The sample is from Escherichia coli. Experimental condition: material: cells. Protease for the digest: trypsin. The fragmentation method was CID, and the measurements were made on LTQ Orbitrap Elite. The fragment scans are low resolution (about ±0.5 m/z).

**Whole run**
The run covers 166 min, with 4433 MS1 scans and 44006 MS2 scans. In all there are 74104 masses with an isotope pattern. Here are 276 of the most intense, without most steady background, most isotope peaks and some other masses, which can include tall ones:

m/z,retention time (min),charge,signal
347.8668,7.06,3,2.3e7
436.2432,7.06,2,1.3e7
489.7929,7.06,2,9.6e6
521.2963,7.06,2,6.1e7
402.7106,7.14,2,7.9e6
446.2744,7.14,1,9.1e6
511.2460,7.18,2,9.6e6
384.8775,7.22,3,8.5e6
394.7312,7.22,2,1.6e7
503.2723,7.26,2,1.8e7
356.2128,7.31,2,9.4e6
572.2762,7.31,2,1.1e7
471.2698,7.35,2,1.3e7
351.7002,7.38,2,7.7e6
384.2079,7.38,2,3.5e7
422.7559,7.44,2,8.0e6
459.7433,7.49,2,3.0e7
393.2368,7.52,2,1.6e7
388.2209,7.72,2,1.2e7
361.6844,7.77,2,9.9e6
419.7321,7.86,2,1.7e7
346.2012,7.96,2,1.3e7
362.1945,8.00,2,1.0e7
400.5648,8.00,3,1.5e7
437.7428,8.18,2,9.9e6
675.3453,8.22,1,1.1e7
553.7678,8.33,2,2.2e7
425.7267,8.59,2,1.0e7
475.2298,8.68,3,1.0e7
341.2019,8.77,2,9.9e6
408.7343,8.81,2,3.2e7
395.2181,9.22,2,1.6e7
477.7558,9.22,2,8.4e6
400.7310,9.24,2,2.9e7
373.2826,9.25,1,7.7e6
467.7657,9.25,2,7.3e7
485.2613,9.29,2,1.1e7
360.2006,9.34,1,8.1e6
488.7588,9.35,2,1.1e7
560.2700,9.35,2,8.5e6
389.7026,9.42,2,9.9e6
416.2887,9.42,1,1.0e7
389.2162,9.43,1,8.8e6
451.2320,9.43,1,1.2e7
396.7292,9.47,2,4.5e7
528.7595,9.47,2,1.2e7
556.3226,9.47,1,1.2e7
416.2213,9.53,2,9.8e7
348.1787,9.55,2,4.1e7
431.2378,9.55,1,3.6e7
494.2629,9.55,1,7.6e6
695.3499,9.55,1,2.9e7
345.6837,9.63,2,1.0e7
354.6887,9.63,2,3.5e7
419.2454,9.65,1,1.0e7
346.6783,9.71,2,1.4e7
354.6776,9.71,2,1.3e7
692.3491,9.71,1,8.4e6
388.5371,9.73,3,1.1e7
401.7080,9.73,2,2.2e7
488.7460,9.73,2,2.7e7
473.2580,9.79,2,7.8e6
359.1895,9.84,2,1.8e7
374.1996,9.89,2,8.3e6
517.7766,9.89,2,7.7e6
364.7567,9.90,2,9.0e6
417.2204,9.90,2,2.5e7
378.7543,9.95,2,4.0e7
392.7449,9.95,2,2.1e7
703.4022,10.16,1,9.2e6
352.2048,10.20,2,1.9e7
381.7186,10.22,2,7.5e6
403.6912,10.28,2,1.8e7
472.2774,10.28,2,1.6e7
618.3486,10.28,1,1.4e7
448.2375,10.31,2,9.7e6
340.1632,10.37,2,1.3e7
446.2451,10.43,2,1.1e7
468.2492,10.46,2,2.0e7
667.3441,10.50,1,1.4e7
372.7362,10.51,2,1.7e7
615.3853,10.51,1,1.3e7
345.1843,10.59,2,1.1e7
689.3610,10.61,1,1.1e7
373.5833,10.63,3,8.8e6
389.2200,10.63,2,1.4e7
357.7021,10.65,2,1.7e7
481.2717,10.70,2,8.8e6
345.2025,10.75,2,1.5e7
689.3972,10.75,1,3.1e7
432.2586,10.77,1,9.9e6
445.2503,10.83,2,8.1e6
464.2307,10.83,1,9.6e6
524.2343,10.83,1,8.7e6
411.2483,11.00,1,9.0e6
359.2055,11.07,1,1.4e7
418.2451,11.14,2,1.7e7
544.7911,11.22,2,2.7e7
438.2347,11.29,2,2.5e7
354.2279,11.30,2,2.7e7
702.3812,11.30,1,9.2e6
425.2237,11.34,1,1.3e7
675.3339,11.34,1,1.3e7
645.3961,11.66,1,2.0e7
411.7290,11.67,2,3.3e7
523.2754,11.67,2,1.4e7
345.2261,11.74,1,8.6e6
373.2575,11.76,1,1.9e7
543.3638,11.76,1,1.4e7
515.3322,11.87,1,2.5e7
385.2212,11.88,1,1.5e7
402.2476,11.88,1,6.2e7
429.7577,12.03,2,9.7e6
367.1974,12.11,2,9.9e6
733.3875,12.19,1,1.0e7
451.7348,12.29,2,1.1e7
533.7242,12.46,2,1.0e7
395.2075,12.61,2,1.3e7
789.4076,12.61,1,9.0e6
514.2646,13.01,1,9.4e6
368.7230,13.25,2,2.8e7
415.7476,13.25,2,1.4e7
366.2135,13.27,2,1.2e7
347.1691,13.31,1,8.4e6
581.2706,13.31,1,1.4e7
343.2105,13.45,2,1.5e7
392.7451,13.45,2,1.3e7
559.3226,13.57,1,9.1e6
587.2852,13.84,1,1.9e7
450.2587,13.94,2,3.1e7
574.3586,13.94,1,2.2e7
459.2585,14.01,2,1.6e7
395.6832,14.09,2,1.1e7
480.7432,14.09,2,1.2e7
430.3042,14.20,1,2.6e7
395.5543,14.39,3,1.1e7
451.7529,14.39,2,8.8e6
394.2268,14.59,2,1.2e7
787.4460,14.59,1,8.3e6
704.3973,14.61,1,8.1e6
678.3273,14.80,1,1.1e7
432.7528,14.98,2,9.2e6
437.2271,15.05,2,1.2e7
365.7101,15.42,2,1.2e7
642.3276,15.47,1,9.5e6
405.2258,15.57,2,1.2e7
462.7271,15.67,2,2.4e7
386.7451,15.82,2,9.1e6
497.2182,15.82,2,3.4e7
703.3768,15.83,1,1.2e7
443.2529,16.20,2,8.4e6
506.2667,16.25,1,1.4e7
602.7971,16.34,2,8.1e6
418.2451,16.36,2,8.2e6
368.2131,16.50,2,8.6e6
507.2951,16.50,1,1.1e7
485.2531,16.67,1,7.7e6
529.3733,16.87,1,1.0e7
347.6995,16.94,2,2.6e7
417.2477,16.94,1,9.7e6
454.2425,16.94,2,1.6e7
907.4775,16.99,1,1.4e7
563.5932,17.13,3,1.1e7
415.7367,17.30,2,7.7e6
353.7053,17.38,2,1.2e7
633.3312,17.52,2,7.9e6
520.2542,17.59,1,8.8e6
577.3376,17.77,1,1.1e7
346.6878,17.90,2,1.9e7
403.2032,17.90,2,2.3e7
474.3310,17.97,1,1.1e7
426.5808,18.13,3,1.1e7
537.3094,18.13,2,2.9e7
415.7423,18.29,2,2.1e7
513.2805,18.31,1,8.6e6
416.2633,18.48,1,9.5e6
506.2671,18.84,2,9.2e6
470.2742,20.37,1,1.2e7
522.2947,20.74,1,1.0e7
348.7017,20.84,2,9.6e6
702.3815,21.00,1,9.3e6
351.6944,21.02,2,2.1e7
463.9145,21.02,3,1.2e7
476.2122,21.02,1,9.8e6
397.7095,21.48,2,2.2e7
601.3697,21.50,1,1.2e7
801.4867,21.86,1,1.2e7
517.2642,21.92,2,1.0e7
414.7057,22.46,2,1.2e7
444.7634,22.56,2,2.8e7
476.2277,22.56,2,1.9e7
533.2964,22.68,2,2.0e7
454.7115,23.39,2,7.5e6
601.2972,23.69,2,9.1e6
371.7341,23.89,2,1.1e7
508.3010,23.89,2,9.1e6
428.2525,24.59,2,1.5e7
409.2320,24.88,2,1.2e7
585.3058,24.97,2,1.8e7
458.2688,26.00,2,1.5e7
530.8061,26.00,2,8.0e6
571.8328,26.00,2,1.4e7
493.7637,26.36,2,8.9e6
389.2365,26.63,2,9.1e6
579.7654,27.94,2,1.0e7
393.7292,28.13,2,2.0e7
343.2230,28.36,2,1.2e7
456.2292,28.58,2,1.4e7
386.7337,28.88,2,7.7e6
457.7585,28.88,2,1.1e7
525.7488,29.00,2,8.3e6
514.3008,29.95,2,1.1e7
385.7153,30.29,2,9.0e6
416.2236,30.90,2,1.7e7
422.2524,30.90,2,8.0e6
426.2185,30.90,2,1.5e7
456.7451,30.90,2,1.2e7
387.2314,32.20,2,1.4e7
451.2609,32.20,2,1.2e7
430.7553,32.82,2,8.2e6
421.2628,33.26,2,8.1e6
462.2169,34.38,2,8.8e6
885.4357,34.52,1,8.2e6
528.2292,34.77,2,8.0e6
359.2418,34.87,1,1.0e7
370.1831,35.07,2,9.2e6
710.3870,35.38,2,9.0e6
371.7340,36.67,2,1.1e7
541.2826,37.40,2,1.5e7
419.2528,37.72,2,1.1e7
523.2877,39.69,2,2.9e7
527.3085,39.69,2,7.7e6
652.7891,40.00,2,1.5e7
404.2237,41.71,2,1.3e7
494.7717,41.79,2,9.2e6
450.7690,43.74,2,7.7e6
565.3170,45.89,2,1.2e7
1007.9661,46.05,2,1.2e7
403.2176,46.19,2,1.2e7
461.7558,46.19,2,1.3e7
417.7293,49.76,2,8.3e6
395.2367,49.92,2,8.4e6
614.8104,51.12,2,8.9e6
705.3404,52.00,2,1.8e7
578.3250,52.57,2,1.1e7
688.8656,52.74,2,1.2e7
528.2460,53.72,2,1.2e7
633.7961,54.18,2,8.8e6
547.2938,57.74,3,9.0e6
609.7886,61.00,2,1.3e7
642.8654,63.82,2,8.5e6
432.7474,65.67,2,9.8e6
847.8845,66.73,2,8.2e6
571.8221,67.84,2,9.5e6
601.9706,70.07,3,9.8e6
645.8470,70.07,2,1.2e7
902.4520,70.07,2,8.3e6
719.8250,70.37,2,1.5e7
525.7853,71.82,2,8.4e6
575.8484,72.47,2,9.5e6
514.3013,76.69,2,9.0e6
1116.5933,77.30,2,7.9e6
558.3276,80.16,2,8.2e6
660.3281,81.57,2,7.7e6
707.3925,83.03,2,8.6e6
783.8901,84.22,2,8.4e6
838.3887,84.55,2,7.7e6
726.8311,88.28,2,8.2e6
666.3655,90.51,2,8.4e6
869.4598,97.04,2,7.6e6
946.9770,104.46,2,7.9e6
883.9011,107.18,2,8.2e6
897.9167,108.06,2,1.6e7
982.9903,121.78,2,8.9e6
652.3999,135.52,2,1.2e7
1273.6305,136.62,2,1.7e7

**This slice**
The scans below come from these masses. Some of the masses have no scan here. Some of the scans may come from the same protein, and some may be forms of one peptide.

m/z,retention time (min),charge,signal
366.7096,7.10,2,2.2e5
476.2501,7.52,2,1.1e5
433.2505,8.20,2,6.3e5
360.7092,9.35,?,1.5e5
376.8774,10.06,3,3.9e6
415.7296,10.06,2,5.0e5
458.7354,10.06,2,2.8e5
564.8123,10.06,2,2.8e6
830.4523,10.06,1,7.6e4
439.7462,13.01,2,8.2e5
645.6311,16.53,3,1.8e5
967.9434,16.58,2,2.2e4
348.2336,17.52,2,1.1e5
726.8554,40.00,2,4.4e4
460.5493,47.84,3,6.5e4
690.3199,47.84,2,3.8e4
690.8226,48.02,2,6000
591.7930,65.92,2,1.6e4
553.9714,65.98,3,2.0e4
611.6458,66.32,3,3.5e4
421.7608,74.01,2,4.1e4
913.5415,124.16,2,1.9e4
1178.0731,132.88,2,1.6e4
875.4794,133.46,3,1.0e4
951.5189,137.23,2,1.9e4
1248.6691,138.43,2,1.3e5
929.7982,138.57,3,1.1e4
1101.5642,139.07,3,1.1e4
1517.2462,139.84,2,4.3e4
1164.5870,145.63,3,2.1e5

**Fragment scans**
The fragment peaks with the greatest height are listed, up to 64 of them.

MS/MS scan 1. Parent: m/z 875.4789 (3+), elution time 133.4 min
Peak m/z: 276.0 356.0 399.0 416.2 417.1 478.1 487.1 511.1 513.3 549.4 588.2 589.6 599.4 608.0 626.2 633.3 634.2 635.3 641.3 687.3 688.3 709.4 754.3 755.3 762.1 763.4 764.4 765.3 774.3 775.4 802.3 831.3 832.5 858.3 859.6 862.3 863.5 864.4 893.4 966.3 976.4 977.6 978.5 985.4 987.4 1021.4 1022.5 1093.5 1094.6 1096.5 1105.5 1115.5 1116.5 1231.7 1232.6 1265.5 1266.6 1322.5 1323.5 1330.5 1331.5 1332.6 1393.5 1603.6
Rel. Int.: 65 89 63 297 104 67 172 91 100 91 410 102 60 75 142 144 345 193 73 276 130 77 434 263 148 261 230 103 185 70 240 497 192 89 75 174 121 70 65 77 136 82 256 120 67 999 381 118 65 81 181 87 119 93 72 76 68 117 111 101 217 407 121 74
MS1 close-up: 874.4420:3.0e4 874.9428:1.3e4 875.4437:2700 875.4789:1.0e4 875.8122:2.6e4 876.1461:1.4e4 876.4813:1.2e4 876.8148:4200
Sequence: KALAEQLPGIPIAGGDDFGSVTAGLAR
Conf.: 0.99
Fragment annotation: 1021.4 b10, 831.3 y9, 754.3 b7, 588.2 y6, 1022.5 b10 M+1, 416.2 y4, 687.3 y7, 755.3 b7 M+1, 978.5 y10, 802.3 y17++, 832.5 y9 M+1, 774.3 y8, 1105.5 b23++, 487.1 y5, 633.3 y13++, 688.3 y7 M+1, 1393.5 y15, 1093.5 y11, 1322.5 y14, 1323.5 y14 M+1, 417.1 y4 M+1, 513.3 b5, 1231.7 b12, 511.1 b10++, 1096.5 b23-NH3++ or b23-H2O++, 1265.5 y13, 1603.6 y17, 641.3 b6, 1232.6 b12 M+1, 775.4 y8 M+1, 1266.6 y13 M+1, 1094.6 y11 M+1

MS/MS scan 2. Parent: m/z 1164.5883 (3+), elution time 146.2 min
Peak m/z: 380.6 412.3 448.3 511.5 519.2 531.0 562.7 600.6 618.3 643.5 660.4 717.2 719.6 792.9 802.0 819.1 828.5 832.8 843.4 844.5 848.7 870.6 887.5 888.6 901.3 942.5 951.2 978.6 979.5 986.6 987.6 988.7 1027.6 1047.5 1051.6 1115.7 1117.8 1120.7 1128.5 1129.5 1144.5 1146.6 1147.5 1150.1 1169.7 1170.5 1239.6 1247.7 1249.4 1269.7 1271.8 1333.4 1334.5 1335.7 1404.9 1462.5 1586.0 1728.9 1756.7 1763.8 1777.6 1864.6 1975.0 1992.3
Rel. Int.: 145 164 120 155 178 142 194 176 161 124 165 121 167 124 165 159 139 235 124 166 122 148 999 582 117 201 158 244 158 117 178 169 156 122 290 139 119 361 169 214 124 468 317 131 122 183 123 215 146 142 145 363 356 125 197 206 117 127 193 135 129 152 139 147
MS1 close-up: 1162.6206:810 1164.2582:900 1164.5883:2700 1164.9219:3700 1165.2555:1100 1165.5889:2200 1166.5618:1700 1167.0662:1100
Sequence: INVFDRSM[Oxidation]SPAVEKAIMASDLGLNPNSAGSDIR
Conf.: 0.90
Fragment annotation: 887.5 y26+++, 1146.6 b21++, 1333.4 b12, 1120.7 y22-H2O++, 1334.5 b12 M+1, 1129.5 y22++, 1462.5 b13, 942.5 y19-H2O++, 1756.7 b16-H2O, 600.6 y12++, 618.3 y6, 819.1 y8, 951.2 y19++ or a8, 717.2 a6

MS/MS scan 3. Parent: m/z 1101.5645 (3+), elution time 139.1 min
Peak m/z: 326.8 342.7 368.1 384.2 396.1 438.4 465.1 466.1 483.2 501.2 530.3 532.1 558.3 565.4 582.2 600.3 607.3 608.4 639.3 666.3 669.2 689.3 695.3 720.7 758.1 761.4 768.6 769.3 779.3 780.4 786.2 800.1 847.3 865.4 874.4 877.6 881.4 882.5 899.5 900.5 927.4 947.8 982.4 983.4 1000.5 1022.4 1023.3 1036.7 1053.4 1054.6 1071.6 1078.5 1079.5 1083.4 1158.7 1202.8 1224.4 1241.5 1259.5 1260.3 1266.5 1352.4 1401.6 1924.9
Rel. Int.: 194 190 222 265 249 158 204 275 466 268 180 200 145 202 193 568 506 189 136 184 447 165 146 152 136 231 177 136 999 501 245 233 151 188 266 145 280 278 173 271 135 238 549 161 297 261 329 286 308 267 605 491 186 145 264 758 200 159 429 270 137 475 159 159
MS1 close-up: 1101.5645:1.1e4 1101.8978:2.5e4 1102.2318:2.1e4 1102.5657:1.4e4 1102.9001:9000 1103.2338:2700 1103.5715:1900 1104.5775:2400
Sequence: VSEQGVGELTASTPLQEQAIADALDGDYRLR
Conf.: 0.90
Fragment annotation: 779.3 y6, 1202.8 y22++, 1071.6 b11, 600.3 b6, 982.4 b10-H2O, 607.3 y4, 780.4 y6 M+1, 1078.5 y9, 1352.4 y25++, 483.2 b5-H2O, 1259.5 b13, 1053.4 b11-H2O, 1000.5 b10, 881.4 b9-H2O, 501.2 b5, 1158.7 b12, 1022.4 y18++, 786.2 b8, 761.4 y6-H2O, 582.2 b6-H2O, 608.4 y4 M+1, 1079.5 y9 M+1, 899.5 b9, 689.3 y12++, 983.4 b10-H2O M+1, 1401.6 y26++, 1241.5 b13-H2O, 639.3 b7-H2O

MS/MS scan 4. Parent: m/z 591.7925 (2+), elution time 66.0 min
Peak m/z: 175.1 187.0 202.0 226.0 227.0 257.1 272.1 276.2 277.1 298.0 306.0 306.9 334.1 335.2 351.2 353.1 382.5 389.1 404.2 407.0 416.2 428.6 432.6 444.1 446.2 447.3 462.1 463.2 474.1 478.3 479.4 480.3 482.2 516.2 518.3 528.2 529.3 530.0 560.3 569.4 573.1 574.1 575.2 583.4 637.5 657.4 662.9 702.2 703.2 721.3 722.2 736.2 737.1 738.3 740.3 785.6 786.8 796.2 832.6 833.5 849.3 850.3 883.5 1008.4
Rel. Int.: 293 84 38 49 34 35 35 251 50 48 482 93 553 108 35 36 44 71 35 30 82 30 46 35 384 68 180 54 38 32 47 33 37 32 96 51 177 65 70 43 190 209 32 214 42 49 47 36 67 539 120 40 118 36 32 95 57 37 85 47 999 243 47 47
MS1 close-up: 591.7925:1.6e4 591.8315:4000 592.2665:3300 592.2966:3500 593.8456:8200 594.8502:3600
Sequence: FWQQM[Oxidation]GLTR
Conf.: 0.99
Fragment annotation: 849.3 y7, 334.1 b2, 721.3 y6, 306.0 a2, 446.2 y4, 175.1 y1, 276.2 y2, 850.3 y7 M+1, 573.1 b4-NH3, 462.1 b3, 722.2 y6 M+1, 737.1 b5, 518.3 y8++, 416.2 y7-H2O++, 389.1 y3, 447.3 y4 M+1, 703.2 y6-H2O, 463.2 b3 M+1, 1008.4 b8, 738.3 b5 M+1, 444.1 b3-H2O

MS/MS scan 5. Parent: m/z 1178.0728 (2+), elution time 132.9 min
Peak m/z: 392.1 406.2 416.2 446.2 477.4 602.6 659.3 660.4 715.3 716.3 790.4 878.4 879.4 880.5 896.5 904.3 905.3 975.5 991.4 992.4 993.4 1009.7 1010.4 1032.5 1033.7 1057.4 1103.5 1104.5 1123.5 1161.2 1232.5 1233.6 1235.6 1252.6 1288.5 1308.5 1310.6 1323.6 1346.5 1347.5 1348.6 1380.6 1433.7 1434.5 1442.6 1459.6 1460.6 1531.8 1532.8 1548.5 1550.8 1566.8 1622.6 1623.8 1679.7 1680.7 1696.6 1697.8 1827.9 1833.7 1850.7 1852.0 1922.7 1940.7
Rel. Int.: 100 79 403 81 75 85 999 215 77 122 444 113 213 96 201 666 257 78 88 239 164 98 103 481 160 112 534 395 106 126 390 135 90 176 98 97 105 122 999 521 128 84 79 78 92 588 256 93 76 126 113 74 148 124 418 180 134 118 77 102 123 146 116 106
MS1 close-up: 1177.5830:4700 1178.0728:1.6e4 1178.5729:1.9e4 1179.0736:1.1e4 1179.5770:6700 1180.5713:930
Sequence: IEYVGNGYINEAQNMGWLQR
Conf.: 0.99
Fragment annotation: 659.3 y5, 1346.5 y11, 904.3 y7, 1459.6 y12, 1103.5 y9, 1347.5 y11 M+1, 1032.5 y8, 790.4 y6, 1679.7 y14, 416.2 y3, 1104.5 y9 M+1, 1232.5 y10, 905.3 y7 M+1, 1460.6 y12 M+1, 992.4 b9-NH3, 660.4 y5 M+1, 879.4 b8-NH3, 896.5 b8, 1680.7 y14 M+1, 1252.6 b11, 993.4 b9-NH3 M+1, 1033.7 y8 M+1, 1622.6 y13, 1233.6 y10 M+1, 1696.6 b15, 716.3 b7-NH3, 1323.6 b12, 1697.8 b15 M+1, 1922.7 b17-NH3, 878.4 b8-H2O, 1123.5 b10, 880.5 b8-NH3 M+1, 1442.6 y12-NH3, 991.4 b9-H2O, 406.2 b3, 1433.7 b13-H2O, 975.5 y17++, 715.3 b7-H2O, 477.4 a4

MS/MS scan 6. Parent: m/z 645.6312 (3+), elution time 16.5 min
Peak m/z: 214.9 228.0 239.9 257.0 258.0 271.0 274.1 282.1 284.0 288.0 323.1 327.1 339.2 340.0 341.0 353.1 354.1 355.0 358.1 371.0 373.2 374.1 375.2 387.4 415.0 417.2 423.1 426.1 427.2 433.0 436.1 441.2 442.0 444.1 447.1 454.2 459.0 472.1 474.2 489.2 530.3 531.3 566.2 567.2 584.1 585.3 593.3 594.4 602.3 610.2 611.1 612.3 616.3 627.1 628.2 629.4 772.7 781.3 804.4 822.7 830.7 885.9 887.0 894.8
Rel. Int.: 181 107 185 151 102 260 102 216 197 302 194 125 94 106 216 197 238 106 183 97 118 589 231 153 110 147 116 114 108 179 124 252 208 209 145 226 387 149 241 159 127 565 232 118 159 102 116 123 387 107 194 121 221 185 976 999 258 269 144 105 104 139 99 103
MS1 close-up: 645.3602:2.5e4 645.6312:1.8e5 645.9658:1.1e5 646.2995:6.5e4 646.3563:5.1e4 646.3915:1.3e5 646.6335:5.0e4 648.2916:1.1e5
Sequence: EISEDDDRRSQDDVQK
Conf.: 0.90
Fragment annotation: 374.1 y3, 459.0 b4, 602.3 b10++, 781.3 b13++, 441.2 b4-H2O, 489.2 y4, 804.4 b7

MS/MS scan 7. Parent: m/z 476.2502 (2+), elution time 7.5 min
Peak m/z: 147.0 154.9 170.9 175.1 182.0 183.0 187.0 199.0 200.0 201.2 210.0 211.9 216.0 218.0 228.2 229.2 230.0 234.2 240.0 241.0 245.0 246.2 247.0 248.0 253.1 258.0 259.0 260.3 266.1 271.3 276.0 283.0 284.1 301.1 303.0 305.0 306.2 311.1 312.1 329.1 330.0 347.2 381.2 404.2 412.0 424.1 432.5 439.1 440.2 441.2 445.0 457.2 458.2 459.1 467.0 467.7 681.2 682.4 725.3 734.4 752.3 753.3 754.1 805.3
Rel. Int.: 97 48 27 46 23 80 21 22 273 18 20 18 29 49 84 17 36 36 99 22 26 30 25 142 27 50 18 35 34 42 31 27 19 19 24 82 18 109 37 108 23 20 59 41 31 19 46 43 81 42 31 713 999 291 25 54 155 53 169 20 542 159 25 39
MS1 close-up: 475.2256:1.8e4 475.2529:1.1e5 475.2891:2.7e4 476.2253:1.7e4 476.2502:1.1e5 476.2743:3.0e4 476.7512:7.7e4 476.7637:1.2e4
Sequence: AKAGNEYAK
Conf.: 0.99
Fragment annotation: 752.3 y7, 200.0 b2, 753.3 y7 M+1, 681.2 y6, 311.1 b4-NH3, 147.0 y1, 183.0 b2-NH3, 381.2 y3, 218.0 y2, 805.3 b8, 253.1 b3-H2O, 182.0 b2-H2O

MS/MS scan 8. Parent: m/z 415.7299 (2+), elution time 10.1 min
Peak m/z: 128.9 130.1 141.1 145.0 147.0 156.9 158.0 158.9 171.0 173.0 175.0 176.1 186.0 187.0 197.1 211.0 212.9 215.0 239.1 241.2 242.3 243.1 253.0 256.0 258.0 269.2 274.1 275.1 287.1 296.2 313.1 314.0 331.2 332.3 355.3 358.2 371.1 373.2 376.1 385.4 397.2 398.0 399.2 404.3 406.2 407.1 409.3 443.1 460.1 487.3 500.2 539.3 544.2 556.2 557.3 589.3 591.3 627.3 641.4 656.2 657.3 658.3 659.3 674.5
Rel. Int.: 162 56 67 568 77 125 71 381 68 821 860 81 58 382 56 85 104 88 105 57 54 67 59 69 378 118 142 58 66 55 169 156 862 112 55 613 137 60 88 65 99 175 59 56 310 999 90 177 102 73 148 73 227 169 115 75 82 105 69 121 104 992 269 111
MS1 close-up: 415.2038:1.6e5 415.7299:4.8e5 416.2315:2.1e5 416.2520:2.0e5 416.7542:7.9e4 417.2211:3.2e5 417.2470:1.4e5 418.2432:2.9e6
Sequence: TANGNVVR
Conf.: 0.95
Fragment annotation: 658.3 y6, 175.0 y1, 173.0 b2, 145.0 a2, 659.3 y6 M+1, 544.2 y5, 274.1 y2, 156.9 y1-H2O, 656.2 b7, 539.3 b6-H2O, 487.3 y4, 256.0 y2-H2O, 287.1 b3, 373.2 y3

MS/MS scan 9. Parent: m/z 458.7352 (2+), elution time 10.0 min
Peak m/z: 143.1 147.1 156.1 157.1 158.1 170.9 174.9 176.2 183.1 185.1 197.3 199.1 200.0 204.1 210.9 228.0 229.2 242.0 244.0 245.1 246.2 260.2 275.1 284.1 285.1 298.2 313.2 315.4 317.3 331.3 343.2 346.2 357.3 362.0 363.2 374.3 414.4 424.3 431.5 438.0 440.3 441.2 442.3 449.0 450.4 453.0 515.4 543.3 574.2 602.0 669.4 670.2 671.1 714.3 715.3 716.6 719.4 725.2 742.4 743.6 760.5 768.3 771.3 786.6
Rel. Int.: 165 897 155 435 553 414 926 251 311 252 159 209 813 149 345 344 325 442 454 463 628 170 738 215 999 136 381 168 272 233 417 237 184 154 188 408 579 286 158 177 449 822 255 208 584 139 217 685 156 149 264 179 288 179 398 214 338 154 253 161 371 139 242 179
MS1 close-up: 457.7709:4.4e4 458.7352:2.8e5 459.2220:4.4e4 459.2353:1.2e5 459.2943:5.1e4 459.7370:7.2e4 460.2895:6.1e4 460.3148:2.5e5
Sequence: RGEAEQAR
Conf.: 0.99
Fragment annotation: 543.3 b5, 246.2 y2, 414.4 b4, 343.2 b3, 374.3 y3, 760.5 y7, 742.4 b7

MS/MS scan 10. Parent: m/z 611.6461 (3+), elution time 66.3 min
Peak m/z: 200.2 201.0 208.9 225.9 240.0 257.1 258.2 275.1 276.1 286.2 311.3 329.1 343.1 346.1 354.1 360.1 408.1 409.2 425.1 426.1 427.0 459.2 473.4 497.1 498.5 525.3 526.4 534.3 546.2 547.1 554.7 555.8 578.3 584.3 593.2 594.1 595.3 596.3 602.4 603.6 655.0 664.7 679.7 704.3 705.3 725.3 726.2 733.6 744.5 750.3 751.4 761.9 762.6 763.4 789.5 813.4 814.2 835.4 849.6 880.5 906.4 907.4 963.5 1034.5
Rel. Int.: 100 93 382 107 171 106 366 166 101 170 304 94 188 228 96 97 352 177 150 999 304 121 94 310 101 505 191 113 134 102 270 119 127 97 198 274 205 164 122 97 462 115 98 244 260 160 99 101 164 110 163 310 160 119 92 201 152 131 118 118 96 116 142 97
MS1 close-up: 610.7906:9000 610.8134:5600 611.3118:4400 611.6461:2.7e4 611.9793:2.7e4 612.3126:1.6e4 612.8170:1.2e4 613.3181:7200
Sequence: [Gln->pyro-Glu]-QAKDVAESDRGFSLAQK
Conf.: 0.99
Fragment annotation: 426.1 b4, 525.3 b5, 655.0 y12++, 408.1 b4-H2O, 761.9 y14++, 311.3 b3, 427.0 b4 M+1, 554.7 y10++, 704.3 y13++, 346.1 y3, 526.4 b5 M+1, 275.1 y2, 744.5 b14++, 725.3 b7, 546.2 y5, 578.3 b6-H2O, 459.2 y4, 750.3 y7, 257.1 y2-H2O, 906.4 y8, 329.1 y3-NH3

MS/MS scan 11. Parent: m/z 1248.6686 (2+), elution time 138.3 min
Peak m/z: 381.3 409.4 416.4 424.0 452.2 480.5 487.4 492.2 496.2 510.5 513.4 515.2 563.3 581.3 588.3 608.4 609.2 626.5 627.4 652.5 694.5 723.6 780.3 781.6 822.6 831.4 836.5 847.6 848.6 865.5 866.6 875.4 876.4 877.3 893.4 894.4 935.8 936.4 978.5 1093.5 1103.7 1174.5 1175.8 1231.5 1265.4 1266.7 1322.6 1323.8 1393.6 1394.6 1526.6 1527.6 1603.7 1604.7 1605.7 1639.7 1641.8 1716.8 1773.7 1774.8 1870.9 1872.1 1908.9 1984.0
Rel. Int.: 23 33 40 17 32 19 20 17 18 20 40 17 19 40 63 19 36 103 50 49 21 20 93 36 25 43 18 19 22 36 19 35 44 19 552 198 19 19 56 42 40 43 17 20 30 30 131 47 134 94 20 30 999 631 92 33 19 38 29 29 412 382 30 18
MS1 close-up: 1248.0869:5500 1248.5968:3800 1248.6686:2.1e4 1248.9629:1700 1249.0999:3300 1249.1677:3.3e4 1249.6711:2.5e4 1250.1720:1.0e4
Relative to scan 1, this peptide measures about 128.09 Da lighter. Recurring here: that scan's y6, y9, y10, y11, y13, y14, y15 and y17. Moved by the same mass: scan 1's b7 to 626.5 (b6 here), b10 to 893.4 (b9 here), b12 to 1103.7 (b11 here).
Sequence: ALAEQLPGIPIAGGDDFGSVTAGLAR
Conf.: 0.99
Fragment annotation: 1603.7 y17, 1604.7 y17 M+1, 893.4 b9, 1870.9 y20, 1872.1 y20 M+1, 894.4 b9 M+1, 1393.6 y15, 1322.6 y14, 626.5 b6, 1394.6 y15 M+1, 780.3 b8, 588.3 y6, 978.5 y10, 627.4 b6 M+1, 1323.8 y14 M+1, 876.4 b9-NH3, 831.4 y9, 1174.5 b12, 1093.5 y11, 416.4 y4, 1103.7 b11, 1716.8 y18, 865.5 a9, 609.2 b6-NH3, 875.4 b9-H2O, 1265.4 y13, 1908.9 b20, 1774.8 y19 M+1, 1773.7 y19, 877.3 b9-NH3 M+1, 496.2 b5-NH3

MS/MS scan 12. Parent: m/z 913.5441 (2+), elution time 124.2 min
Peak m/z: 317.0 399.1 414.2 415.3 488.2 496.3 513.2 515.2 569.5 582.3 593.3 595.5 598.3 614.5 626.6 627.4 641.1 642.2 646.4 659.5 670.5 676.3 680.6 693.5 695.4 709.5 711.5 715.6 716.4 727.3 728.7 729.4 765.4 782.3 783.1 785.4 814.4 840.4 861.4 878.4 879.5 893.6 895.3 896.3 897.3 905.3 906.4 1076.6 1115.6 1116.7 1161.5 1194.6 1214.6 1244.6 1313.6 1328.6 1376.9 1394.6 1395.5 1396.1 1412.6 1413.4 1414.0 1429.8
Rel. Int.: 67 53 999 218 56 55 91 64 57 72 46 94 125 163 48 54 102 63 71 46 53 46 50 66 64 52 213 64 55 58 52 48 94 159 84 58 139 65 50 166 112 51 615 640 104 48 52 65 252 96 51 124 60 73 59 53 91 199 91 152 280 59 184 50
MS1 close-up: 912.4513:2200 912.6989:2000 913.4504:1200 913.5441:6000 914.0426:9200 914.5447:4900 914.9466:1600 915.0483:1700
Sequence: IVLATNVAETSLTVPGIK
Conf.: 0.99
Fragment annotation: 414.2 y4, 1412.6 b14, 1115.6 y11, 415.3 y4 M+1, 711.5 b7, 1394.6 b14-H2O, 614.5 y6, 782.3 b8, 814.4 y8, 1194.6 b12-H2O, 1116.7 y11 M+1, 765.4 b8-NH3, 1395.5 b14-H2O M+1, 513.2 y5, 317.0 y3, 693.5 b7-H2O, 1214.6 y12, 1313.6 b13, 727.3 y7, 496.3 y5-NH3, 1328.6 y13, 893.6 b9-H2O, 1429.8 y14

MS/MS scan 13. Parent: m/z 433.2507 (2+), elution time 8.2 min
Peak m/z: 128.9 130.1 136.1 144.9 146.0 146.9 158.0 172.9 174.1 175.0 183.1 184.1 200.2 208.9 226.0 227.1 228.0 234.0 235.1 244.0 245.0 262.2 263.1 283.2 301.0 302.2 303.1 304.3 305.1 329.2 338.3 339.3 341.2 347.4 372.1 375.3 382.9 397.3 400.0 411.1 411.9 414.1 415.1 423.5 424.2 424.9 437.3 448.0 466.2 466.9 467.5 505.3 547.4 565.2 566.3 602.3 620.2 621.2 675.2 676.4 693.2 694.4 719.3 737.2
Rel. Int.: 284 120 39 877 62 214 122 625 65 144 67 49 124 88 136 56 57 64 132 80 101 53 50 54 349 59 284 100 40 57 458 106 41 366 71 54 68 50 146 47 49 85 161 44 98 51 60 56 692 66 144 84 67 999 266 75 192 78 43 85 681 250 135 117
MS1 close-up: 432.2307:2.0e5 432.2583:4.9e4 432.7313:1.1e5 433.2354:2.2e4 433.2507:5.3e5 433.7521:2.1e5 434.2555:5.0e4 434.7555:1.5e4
Sequence: TAQVYRK
Conf.: 0.99
Fragment annotation: 565.2 y4, 144.9 a2, 466.2 y3, 693.2 y5, 172.9 b2, 347.4 y5++, 301.0 b3, 128.9 y1-H2O, 303.1 y2, 566.3 y4 M+1, 694.4 y5 M+1, 146.9 y1, 400.0 b4, 719.3 b6, 424.2 p-H2O++, 372.1 a4, 448.0 y3-H2O, 675.2 y5-H2O, 136.1 immonium Y

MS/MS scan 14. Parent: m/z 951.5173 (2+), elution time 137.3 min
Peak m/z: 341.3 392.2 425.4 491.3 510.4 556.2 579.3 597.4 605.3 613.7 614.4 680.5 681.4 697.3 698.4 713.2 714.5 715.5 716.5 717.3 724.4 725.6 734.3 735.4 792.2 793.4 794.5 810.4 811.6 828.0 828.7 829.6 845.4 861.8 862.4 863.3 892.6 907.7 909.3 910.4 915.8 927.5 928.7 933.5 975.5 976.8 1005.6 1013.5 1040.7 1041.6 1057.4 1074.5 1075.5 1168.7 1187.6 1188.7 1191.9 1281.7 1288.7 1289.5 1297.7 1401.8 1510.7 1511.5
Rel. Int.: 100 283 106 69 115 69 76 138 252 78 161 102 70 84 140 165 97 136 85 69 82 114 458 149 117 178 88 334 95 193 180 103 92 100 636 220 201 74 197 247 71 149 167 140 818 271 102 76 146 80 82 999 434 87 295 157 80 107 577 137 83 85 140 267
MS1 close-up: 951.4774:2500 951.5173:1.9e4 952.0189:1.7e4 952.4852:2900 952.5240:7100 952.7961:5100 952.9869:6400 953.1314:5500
Sequence: NIGDTLTIVLQENVSASK
Conf.: 0.99
Fragment annotation: 1074.5 y10, 975.5 y9, 862.4 y8, 1288.7 y12, 734.3 y7, 1075.5 y10 M+1, 810.4 b8-H2O, 1187.6 y11, 392.2 y4, 605.3 y6, 910.4 b9-NH3, 863.3 y8 M+1, 614.4 b6, 1188.7 y11 M+1, 927.5 b9, 735.4 y7 M+1, 1040.7 b10, 698.4 b7-NH3, 1510.7 b14, 597.4 b6-NH3, 1289.5 y12 M+1, 715.5 b7, 811.6 b8-H2O M+1, 845.4 y8-NH3, 1168.7 b11, 1401.8 y13, 697.3 b7-H2O, 1297.7 b12, 1041.6 b10 M+1, 491.3 y5

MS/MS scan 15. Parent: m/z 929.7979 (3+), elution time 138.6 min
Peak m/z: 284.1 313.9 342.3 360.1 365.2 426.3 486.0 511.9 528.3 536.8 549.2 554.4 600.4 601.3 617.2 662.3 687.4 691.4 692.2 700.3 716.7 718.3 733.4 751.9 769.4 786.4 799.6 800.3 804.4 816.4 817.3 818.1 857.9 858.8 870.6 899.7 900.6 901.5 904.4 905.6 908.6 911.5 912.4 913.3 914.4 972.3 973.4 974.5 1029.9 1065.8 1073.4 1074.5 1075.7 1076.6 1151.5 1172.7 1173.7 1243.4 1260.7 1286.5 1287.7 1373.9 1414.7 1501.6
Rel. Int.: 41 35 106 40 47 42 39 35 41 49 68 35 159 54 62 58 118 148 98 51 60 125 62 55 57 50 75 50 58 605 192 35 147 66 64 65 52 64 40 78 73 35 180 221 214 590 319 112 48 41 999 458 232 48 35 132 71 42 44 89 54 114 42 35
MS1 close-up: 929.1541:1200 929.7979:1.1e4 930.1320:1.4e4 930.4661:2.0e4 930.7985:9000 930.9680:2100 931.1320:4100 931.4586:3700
Sequence: VLSDNEKLMDDLGANVTPAIYYMSK
Conf.: 0.99
Fragment annotation: 1073.4 y9, 972.3 y8, 1074.5 y9 M+1, 973.4 y8 M+1, 691.4 y5, 857.9 b16++, 1172.7 y10, 687.4 b12++, 1286.5 y11, 908.6 b17++, 1173.7 y10 M+1, 804.4 y6, 769.4 b7-NH3, 365.2 y3, 1260.7 b11, 1414.7 y13, 528.3 y4, 1065.8 y19++, 1501.6 b14

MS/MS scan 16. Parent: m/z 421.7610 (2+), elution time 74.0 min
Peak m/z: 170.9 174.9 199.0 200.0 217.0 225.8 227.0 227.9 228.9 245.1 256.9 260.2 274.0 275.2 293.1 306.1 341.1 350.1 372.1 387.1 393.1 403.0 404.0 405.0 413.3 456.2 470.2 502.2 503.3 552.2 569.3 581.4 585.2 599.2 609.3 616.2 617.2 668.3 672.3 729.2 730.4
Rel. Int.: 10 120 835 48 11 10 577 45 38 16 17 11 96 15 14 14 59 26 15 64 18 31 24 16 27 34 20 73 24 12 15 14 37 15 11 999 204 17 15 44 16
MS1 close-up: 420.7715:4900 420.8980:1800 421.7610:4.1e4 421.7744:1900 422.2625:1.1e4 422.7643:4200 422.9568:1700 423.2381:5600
Sequence: LLNDLVR
Conf.: 0.99
Fragment annotation: 616.2 y5, 199.0 a2, 227.0 b2, 617.2 y5 M+1, 174.9 y1, 274.0 y2, 502.2 y4, 387.1 y3, 341.1 b3, 729.2 y6, 456.2 b4, 503.3 y4 M+1, 730.4 y6 M+1

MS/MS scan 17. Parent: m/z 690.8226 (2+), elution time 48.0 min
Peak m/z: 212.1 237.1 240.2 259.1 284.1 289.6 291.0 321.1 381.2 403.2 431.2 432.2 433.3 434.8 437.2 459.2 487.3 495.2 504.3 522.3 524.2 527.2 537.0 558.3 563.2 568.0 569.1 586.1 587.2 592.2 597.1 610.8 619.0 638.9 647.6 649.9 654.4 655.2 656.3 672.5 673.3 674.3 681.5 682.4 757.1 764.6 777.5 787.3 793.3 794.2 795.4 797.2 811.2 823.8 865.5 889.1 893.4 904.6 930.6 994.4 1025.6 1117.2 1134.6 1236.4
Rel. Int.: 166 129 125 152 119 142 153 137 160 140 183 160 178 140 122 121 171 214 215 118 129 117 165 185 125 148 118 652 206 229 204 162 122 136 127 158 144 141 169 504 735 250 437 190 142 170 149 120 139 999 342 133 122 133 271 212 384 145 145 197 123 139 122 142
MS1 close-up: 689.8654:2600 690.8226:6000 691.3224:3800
Sequence: FSDHVSDNTMVK picked at isotope +1
Conf.: 0.45
Also possible: none of these (prob. 0.55)
Fragment annotation: 794.2 y7, 673.3 b6, 586.1 b5, 681.5 p-H2O++, 893.4 y8, 795.4 y7 M+1, 674.3 b6 M+1, 592.2 y5, 587.2 b5 M+1, 558.3 a5, 487.3 b4, 459.2 a4

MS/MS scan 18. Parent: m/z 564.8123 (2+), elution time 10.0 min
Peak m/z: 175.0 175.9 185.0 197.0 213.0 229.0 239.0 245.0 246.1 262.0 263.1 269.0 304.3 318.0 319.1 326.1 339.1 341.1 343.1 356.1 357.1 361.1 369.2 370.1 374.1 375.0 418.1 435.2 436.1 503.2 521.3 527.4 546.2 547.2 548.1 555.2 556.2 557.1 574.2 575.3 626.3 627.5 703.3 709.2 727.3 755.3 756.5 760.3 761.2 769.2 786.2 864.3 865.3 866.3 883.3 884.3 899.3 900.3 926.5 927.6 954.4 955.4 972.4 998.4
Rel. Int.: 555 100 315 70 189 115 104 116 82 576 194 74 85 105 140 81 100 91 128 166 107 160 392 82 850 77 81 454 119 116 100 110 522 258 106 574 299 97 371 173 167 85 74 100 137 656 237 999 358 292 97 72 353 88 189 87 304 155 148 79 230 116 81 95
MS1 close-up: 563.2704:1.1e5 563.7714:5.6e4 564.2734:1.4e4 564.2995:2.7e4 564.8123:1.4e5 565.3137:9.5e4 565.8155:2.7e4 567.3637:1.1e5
Against scan 9, this peptide measures about 212.15 Da heavier. The two peak together, so the shorter may have broken off the longer in the ion source. Recurring here: that scan's y2, y3 and y7. Moved by the same mass: that scan's b3 to 555.2 (b5 here), b4 to 626.3 (b6 here), b5 to 755.3 (b7 here), b7 to 954.4 (b9 here).
Sequence: IVRGEAEQAR
Conf.: 0.99
Fragment annotation: 760.3 y7, 374.1 y3, 755.3 b7, 555.2 b5, 175.0 y1, 369.2 b3, 574.2 y5, 761.2 y7 M+1, 185.0 a2, 899.3 y8-NH3, 756.5 b7 M+1, 954.4 b9, 883.3 b8, 213.0 b2, 575.3 y5 M+1, 626.3 b6, 356.1 y3-H2O, 900.3 y8-NH3 M+1, 926.5 a9, 727.3 a7, 955.4 b9 M+1, 503.2 y4, 998.4 y9-NH3, 341.1 a3, 884.3 b8 M+1, 370.1 b3 M+1, 246.1 y2, 375.0 y3 M+1, 703.3 y6, 269.0 b5-H2O++

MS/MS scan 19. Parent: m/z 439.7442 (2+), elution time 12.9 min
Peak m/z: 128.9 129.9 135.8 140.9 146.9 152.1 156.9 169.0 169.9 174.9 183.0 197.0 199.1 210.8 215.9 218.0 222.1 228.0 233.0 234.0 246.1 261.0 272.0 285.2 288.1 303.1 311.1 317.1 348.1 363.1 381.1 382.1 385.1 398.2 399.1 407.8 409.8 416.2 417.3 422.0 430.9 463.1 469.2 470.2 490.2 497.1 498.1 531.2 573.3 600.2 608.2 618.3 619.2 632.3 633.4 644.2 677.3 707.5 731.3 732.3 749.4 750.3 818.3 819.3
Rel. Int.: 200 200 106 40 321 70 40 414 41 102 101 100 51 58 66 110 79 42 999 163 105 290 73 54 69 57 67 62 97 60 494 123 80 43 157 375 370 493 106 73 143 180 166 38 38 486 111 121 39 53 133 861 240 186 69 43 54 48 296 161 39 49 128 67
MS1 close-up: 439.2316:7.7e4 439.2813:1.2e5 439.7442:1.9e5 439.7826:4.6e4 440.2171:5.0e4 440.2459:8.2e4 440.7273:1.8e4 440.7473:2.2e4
Sequence: M[Oxidation]ISDIRK
Conf.: 0.99
Fragment annotation: 233.0 a2, 618.3 y5, 416.2 y3, 146.9 y1, 731.3 y6, 261.0 b2, 619.2 y5 M+1, 463.1 b4, 732.3 b6, 399.1 y3-NH3, 430.9 p-H2O++, 531.2 y4, 417.3 y3 M+1, 348.1 b3, 303.1 y2, 285.2 y2-H2O, 600.2 y5-H2O, 398.2 y3-H2O

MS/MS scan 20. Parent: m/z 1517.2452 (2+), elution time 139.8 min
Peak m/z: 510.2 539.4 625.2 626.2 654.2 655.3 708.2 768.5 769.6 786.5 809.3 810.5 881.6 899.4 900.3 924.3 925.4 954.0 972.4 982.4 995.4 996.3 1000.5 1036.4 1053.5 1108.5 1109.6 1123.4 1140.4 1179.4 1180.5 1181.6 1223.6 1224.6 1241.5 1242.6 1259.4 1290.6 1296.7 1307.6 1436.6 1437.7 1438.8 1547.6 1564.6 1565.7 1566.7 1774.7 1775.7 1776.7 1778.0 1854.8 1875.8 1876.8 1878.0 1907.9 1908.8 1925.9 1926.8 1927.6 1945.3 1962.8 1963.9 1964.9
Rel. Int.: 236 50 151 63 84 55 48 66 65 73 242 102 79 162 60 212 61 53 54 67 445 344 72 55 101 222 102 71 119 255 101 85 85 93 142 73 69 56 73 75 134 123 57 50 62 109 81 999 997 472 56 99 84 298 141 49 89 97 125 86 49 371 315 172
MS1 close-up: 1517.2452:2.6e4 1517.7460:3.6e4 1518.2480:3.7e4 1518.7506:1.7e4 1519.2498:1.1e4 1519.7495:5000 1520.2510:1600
Relative to scan 3, this peptide measures about 269.20 Da lighter. Shared peaks include scan 3's b8, b9, b10 and b13. Moved by the same mass: scan 3's y6 to 510.2 (y4 here), y9 to 809.3 (y7 here).
Sequence: VSEQGVGELTASTPLQEQAIADALDGDYR
Conf.: 0.99
Fragment annotation: 1774.7 y16, 1775.7 y16 M+1, 995.4 y9, 1962.8 y18, 996.3 y9 M+1, 1963.9 y18 M+1, 1179.4 y11, 809.3 y7, 510.2 y4, 1108.5 y10, 924.3 y8, 899.4 b9, 625.2 y5, 1241.5 b13-H2O, 1436.6 y13, 1926.8 b19 M+1, 1437.7 y13 M+1, 1140.4 b12-H2O, 1109.6 y10 M+1, 1180.5 y11 M+1, 1053.5 b11-H2O, 1854.8 b18, 1925.9 b19, 1908.8 b19-NH3, 1875.8 y17, 1307.6 y12, 786.5 b8, 1000.5 b10, 1259.4 b13, 982.4 b10-H2O, 626.2 y5 M+1, 1564.6 y14, 925.4 y8 M+1, 900.3 b9 M+1, 1290.6 y12-NH3, 972.4 a10, 1547.6 y14-NH3, 1907.9 b19-H2O

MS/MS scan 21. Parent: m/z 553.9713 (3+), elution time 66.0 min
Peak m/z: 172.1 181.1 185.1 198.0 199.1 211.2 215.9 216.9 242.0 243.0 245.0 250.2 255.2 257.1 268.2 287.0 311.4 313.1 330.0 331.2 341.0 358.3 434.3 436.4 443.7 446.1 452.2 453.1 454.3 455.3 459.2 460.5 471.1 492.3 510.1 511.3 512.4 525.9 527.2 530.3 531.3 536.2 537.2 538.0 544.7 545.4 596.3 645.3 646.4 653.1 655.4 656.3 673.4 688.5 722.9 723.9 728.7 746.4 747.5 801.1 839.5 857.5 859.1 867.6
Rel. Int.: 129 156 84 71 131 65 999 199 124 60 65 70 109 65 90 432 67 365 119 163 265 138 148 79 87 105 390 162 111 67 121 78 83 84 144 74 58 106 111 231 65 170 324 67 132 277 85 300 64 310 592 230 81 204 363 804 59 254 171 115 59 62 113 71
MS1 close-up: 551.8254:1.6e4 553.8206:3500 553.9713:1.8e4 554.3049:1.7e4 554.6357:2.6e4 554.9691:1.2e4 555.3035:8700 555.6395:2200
Sequence: SQDDVQKLTDAAIKK
Conf.: 0.99
Fragment annotation: 215.9 b2, 313.1 b3-H2O, 722.9 y13++, 645.3 y6, 746.4 y7, 530.3 y5, 331.2 b3, 199.1 b2-NH3, 459.2 y4, 330.0 y9+++, 527.2 b5-H2O, 446.1 b4, 673.4 b6, 198.0 b2-H2O, 531.3 y5 M+1, 257.1 y2-H2O, 646.4 y6 M+1

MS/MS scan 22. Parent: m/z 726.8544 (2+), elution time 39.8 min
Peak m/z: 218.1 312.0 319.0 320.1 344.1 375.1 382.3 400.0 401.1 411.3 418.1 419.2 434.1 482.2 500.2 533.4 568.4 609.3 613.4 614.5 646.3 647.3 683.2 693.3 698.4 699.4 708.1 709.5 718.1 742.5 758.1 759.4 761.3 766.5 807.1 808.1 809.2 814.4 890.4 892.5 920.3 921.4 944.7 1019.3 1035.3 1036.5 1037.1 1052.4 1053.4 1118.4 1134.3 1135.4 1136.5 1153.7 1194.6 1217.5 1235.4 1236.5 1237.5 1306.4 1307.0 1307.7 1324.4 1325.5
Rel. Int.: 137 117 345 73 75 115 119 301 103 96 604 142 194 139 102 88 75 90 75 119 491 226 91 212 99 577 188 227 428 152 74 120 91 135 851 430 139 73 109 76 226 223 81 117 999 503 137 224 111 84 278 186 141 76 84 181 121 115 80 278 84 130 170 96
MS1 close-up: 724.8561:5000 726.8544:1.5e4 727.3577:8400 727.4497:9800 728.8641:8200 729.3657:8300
Sequence: YNREEDIDVTAK
Conf.: 0.99
Fragment annotation: 1035.3 b8, 807.1 b6, 418.1 y4, 1036.5 b8 M+1, 646.3 y6, 808.1 b6 M+1, 718.1 p-H2O++, 319.0 y3, 1306.4 b11, 1134.3 b9, 647.3 y6 M+1, 920.3 b7, 434.1 b3, 1135.4 b9 M+1, 1217.5 b10-H2O, 419.2 y4 M+1, 218.1 y2, 1235.4 b10, 1019.3 y9, 1236.5 b10 M+1, 890.4 y8, 761.3 y7

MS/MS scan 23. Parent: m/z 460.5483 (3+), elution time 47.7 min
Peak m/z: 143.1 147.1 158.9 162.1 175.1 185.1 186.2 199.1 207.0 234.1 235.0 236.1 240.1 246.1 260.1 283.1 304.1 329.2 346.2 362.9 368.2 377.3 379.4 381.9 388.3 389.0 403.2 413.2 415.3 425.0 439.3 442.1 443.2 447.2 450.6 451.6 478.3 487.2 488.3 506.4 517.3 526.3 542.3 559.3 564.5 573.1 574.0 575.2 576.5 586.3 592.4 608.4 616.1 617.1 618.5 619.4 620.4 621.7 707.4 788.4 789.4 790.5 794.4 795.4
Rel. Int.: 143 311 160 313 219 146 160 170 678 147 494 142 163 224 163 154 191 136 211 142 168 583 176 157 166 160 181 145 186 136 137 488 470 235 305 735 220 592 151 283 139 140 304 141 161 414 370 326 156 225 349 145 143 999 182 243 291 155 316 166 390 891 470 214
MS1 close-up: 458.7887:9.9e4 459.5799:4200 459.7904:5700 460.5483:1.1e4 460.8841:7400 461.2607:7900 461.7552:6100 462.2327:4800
Sequence: FSDHVSDNTMVK
Conf.: 0.99
Fragment annotation: 617.1 y11++ or b11++, 451.6 b8++, 207.0 a2, 487.2 b4, 377.3 y3, 794.4 y7, 573.1 y10++, 592.4 y5, 707.4 y6, 147.1 y1, 447.2 y8++, 586.3 b5, 246.1 y2, 478.3 y4, 795.4 y7 M+1, 788.4 b7, 488.3 b4 M+1

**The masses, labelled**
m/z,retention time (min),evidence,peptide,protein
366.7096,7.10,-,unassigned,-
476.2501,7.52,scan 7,AKAGNEYAK,acnB
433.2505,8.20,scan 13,TAQVYRK,trhP
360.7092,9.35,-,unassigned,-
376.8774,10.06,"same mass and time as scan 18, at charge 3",IVRGEAEQAR,frr
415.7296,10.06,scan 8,TANGNVVR,yfeY
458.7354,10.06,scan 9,RGEAEQAR,frr
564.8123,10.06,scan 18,IVRGEAEQAR,frr
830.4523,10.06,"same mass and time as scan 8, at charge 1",TANGNVVR,yfeY
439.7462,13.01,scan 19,M[Oxidation]ISDIRK,frr
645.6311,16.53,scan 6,EISEDDDRRSQDDVQK,frr
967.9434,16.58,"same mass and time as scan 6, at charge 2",EISEDDDRRSQDDVQK,frr
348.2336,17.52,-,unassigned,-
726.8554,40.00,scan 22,YNREEDIDVTAK,yegD
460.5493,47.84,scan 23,FSDHVSDNTMVK,hrpA
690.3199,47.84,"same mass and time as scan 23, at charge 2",FSDHVSDNTMVK,hrpA
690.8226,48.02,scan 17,FSDHVSDNTMVK picked at isotope +1 (only a guess),"hrpA, if the peptide is right"
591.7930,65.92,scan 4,FWQQM[Oxidation]GLTR,trhP
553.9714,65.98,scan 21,SQDDVQKLTDAAIKK,frr
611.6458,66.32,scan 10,[Gln->pyro-Glu]-QAKDVAESDRGFSLAQK,acnB
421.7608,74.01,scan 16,LLNDLVR,yegD
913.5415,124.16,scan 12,IVLATNVAETSLTVPGIK,hrpA
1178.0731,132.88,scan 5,IEYVGNGYINEAQNMGWLQR,flgH
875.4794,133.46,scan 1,KALAEQLPGIPIAGGDDFGSVTAGLAR,yegD
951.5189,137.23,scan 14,NIGDTLTIVLQENVSASK,flgH
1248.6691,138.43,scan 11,ALAEQLPGIPIAGGDDFGSVTAGLAR,yegD
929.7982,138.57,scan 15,VLSDNEKLMDDLGANVTPAIYYMSK,dsbG
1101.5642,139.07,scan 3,VSEQGVGELTASTPLQEQAIADALDGDYRLR,yfeY
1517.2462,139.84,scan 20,VSEQGVGELTASTPLQEQAIADALDGDYR,yfeY
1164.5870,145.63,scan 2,INVFDRSM[Oxidation]SPAVEKAIMASDLGLNPNSAGSDIR,frr

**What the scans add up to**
- Scans 1, 11, 16 and 22: 4 peptides of Uncharacterized chaperone protein YegD (yegD, P36928). These scans cover residues 73-84, 308-314 and 417-443 of its 450 residues.
- Scans 2, 6, 9, 18, 19 and 21: 6 peptides of Ribosome-recycling factor (frr, P0A807). These scans cover residues 1-7, 67-99, 116-125 and 147-170 of its 185 residues.
- Scans 3, 8 and 20: 3 peptides of Uncharacterized protein YfeY (yfeY, P76537). These scans cover residues 41-71 and 76-83 of its 191 residues.
- Scans 4 and 13: 2 peptides of tRNA hydroxylation protein P (trhP, P76403). These scans cover residues 129-137 and 301-307 of its 453 residues.
- Scans 5 and 14: 2 peptides of Flagellar L-ring protein (flgH, P0A6S1). These scans cover residues 73-90 and 205-224 of its 232 residues.
- Scans 7 and 10: 2 peptides of Aconitate hydratase B (acnB, P36683). These scans cover residues 136-144 and 371-387 of its 865 residues.
- Scans 12 and 23: 2 peptides of ATP-dependent RNA helicase HrpA (hrpA, P43329). These scans cover residues 160-171 and 344-361 of its 1300 residues. Scan 17 may belong here too.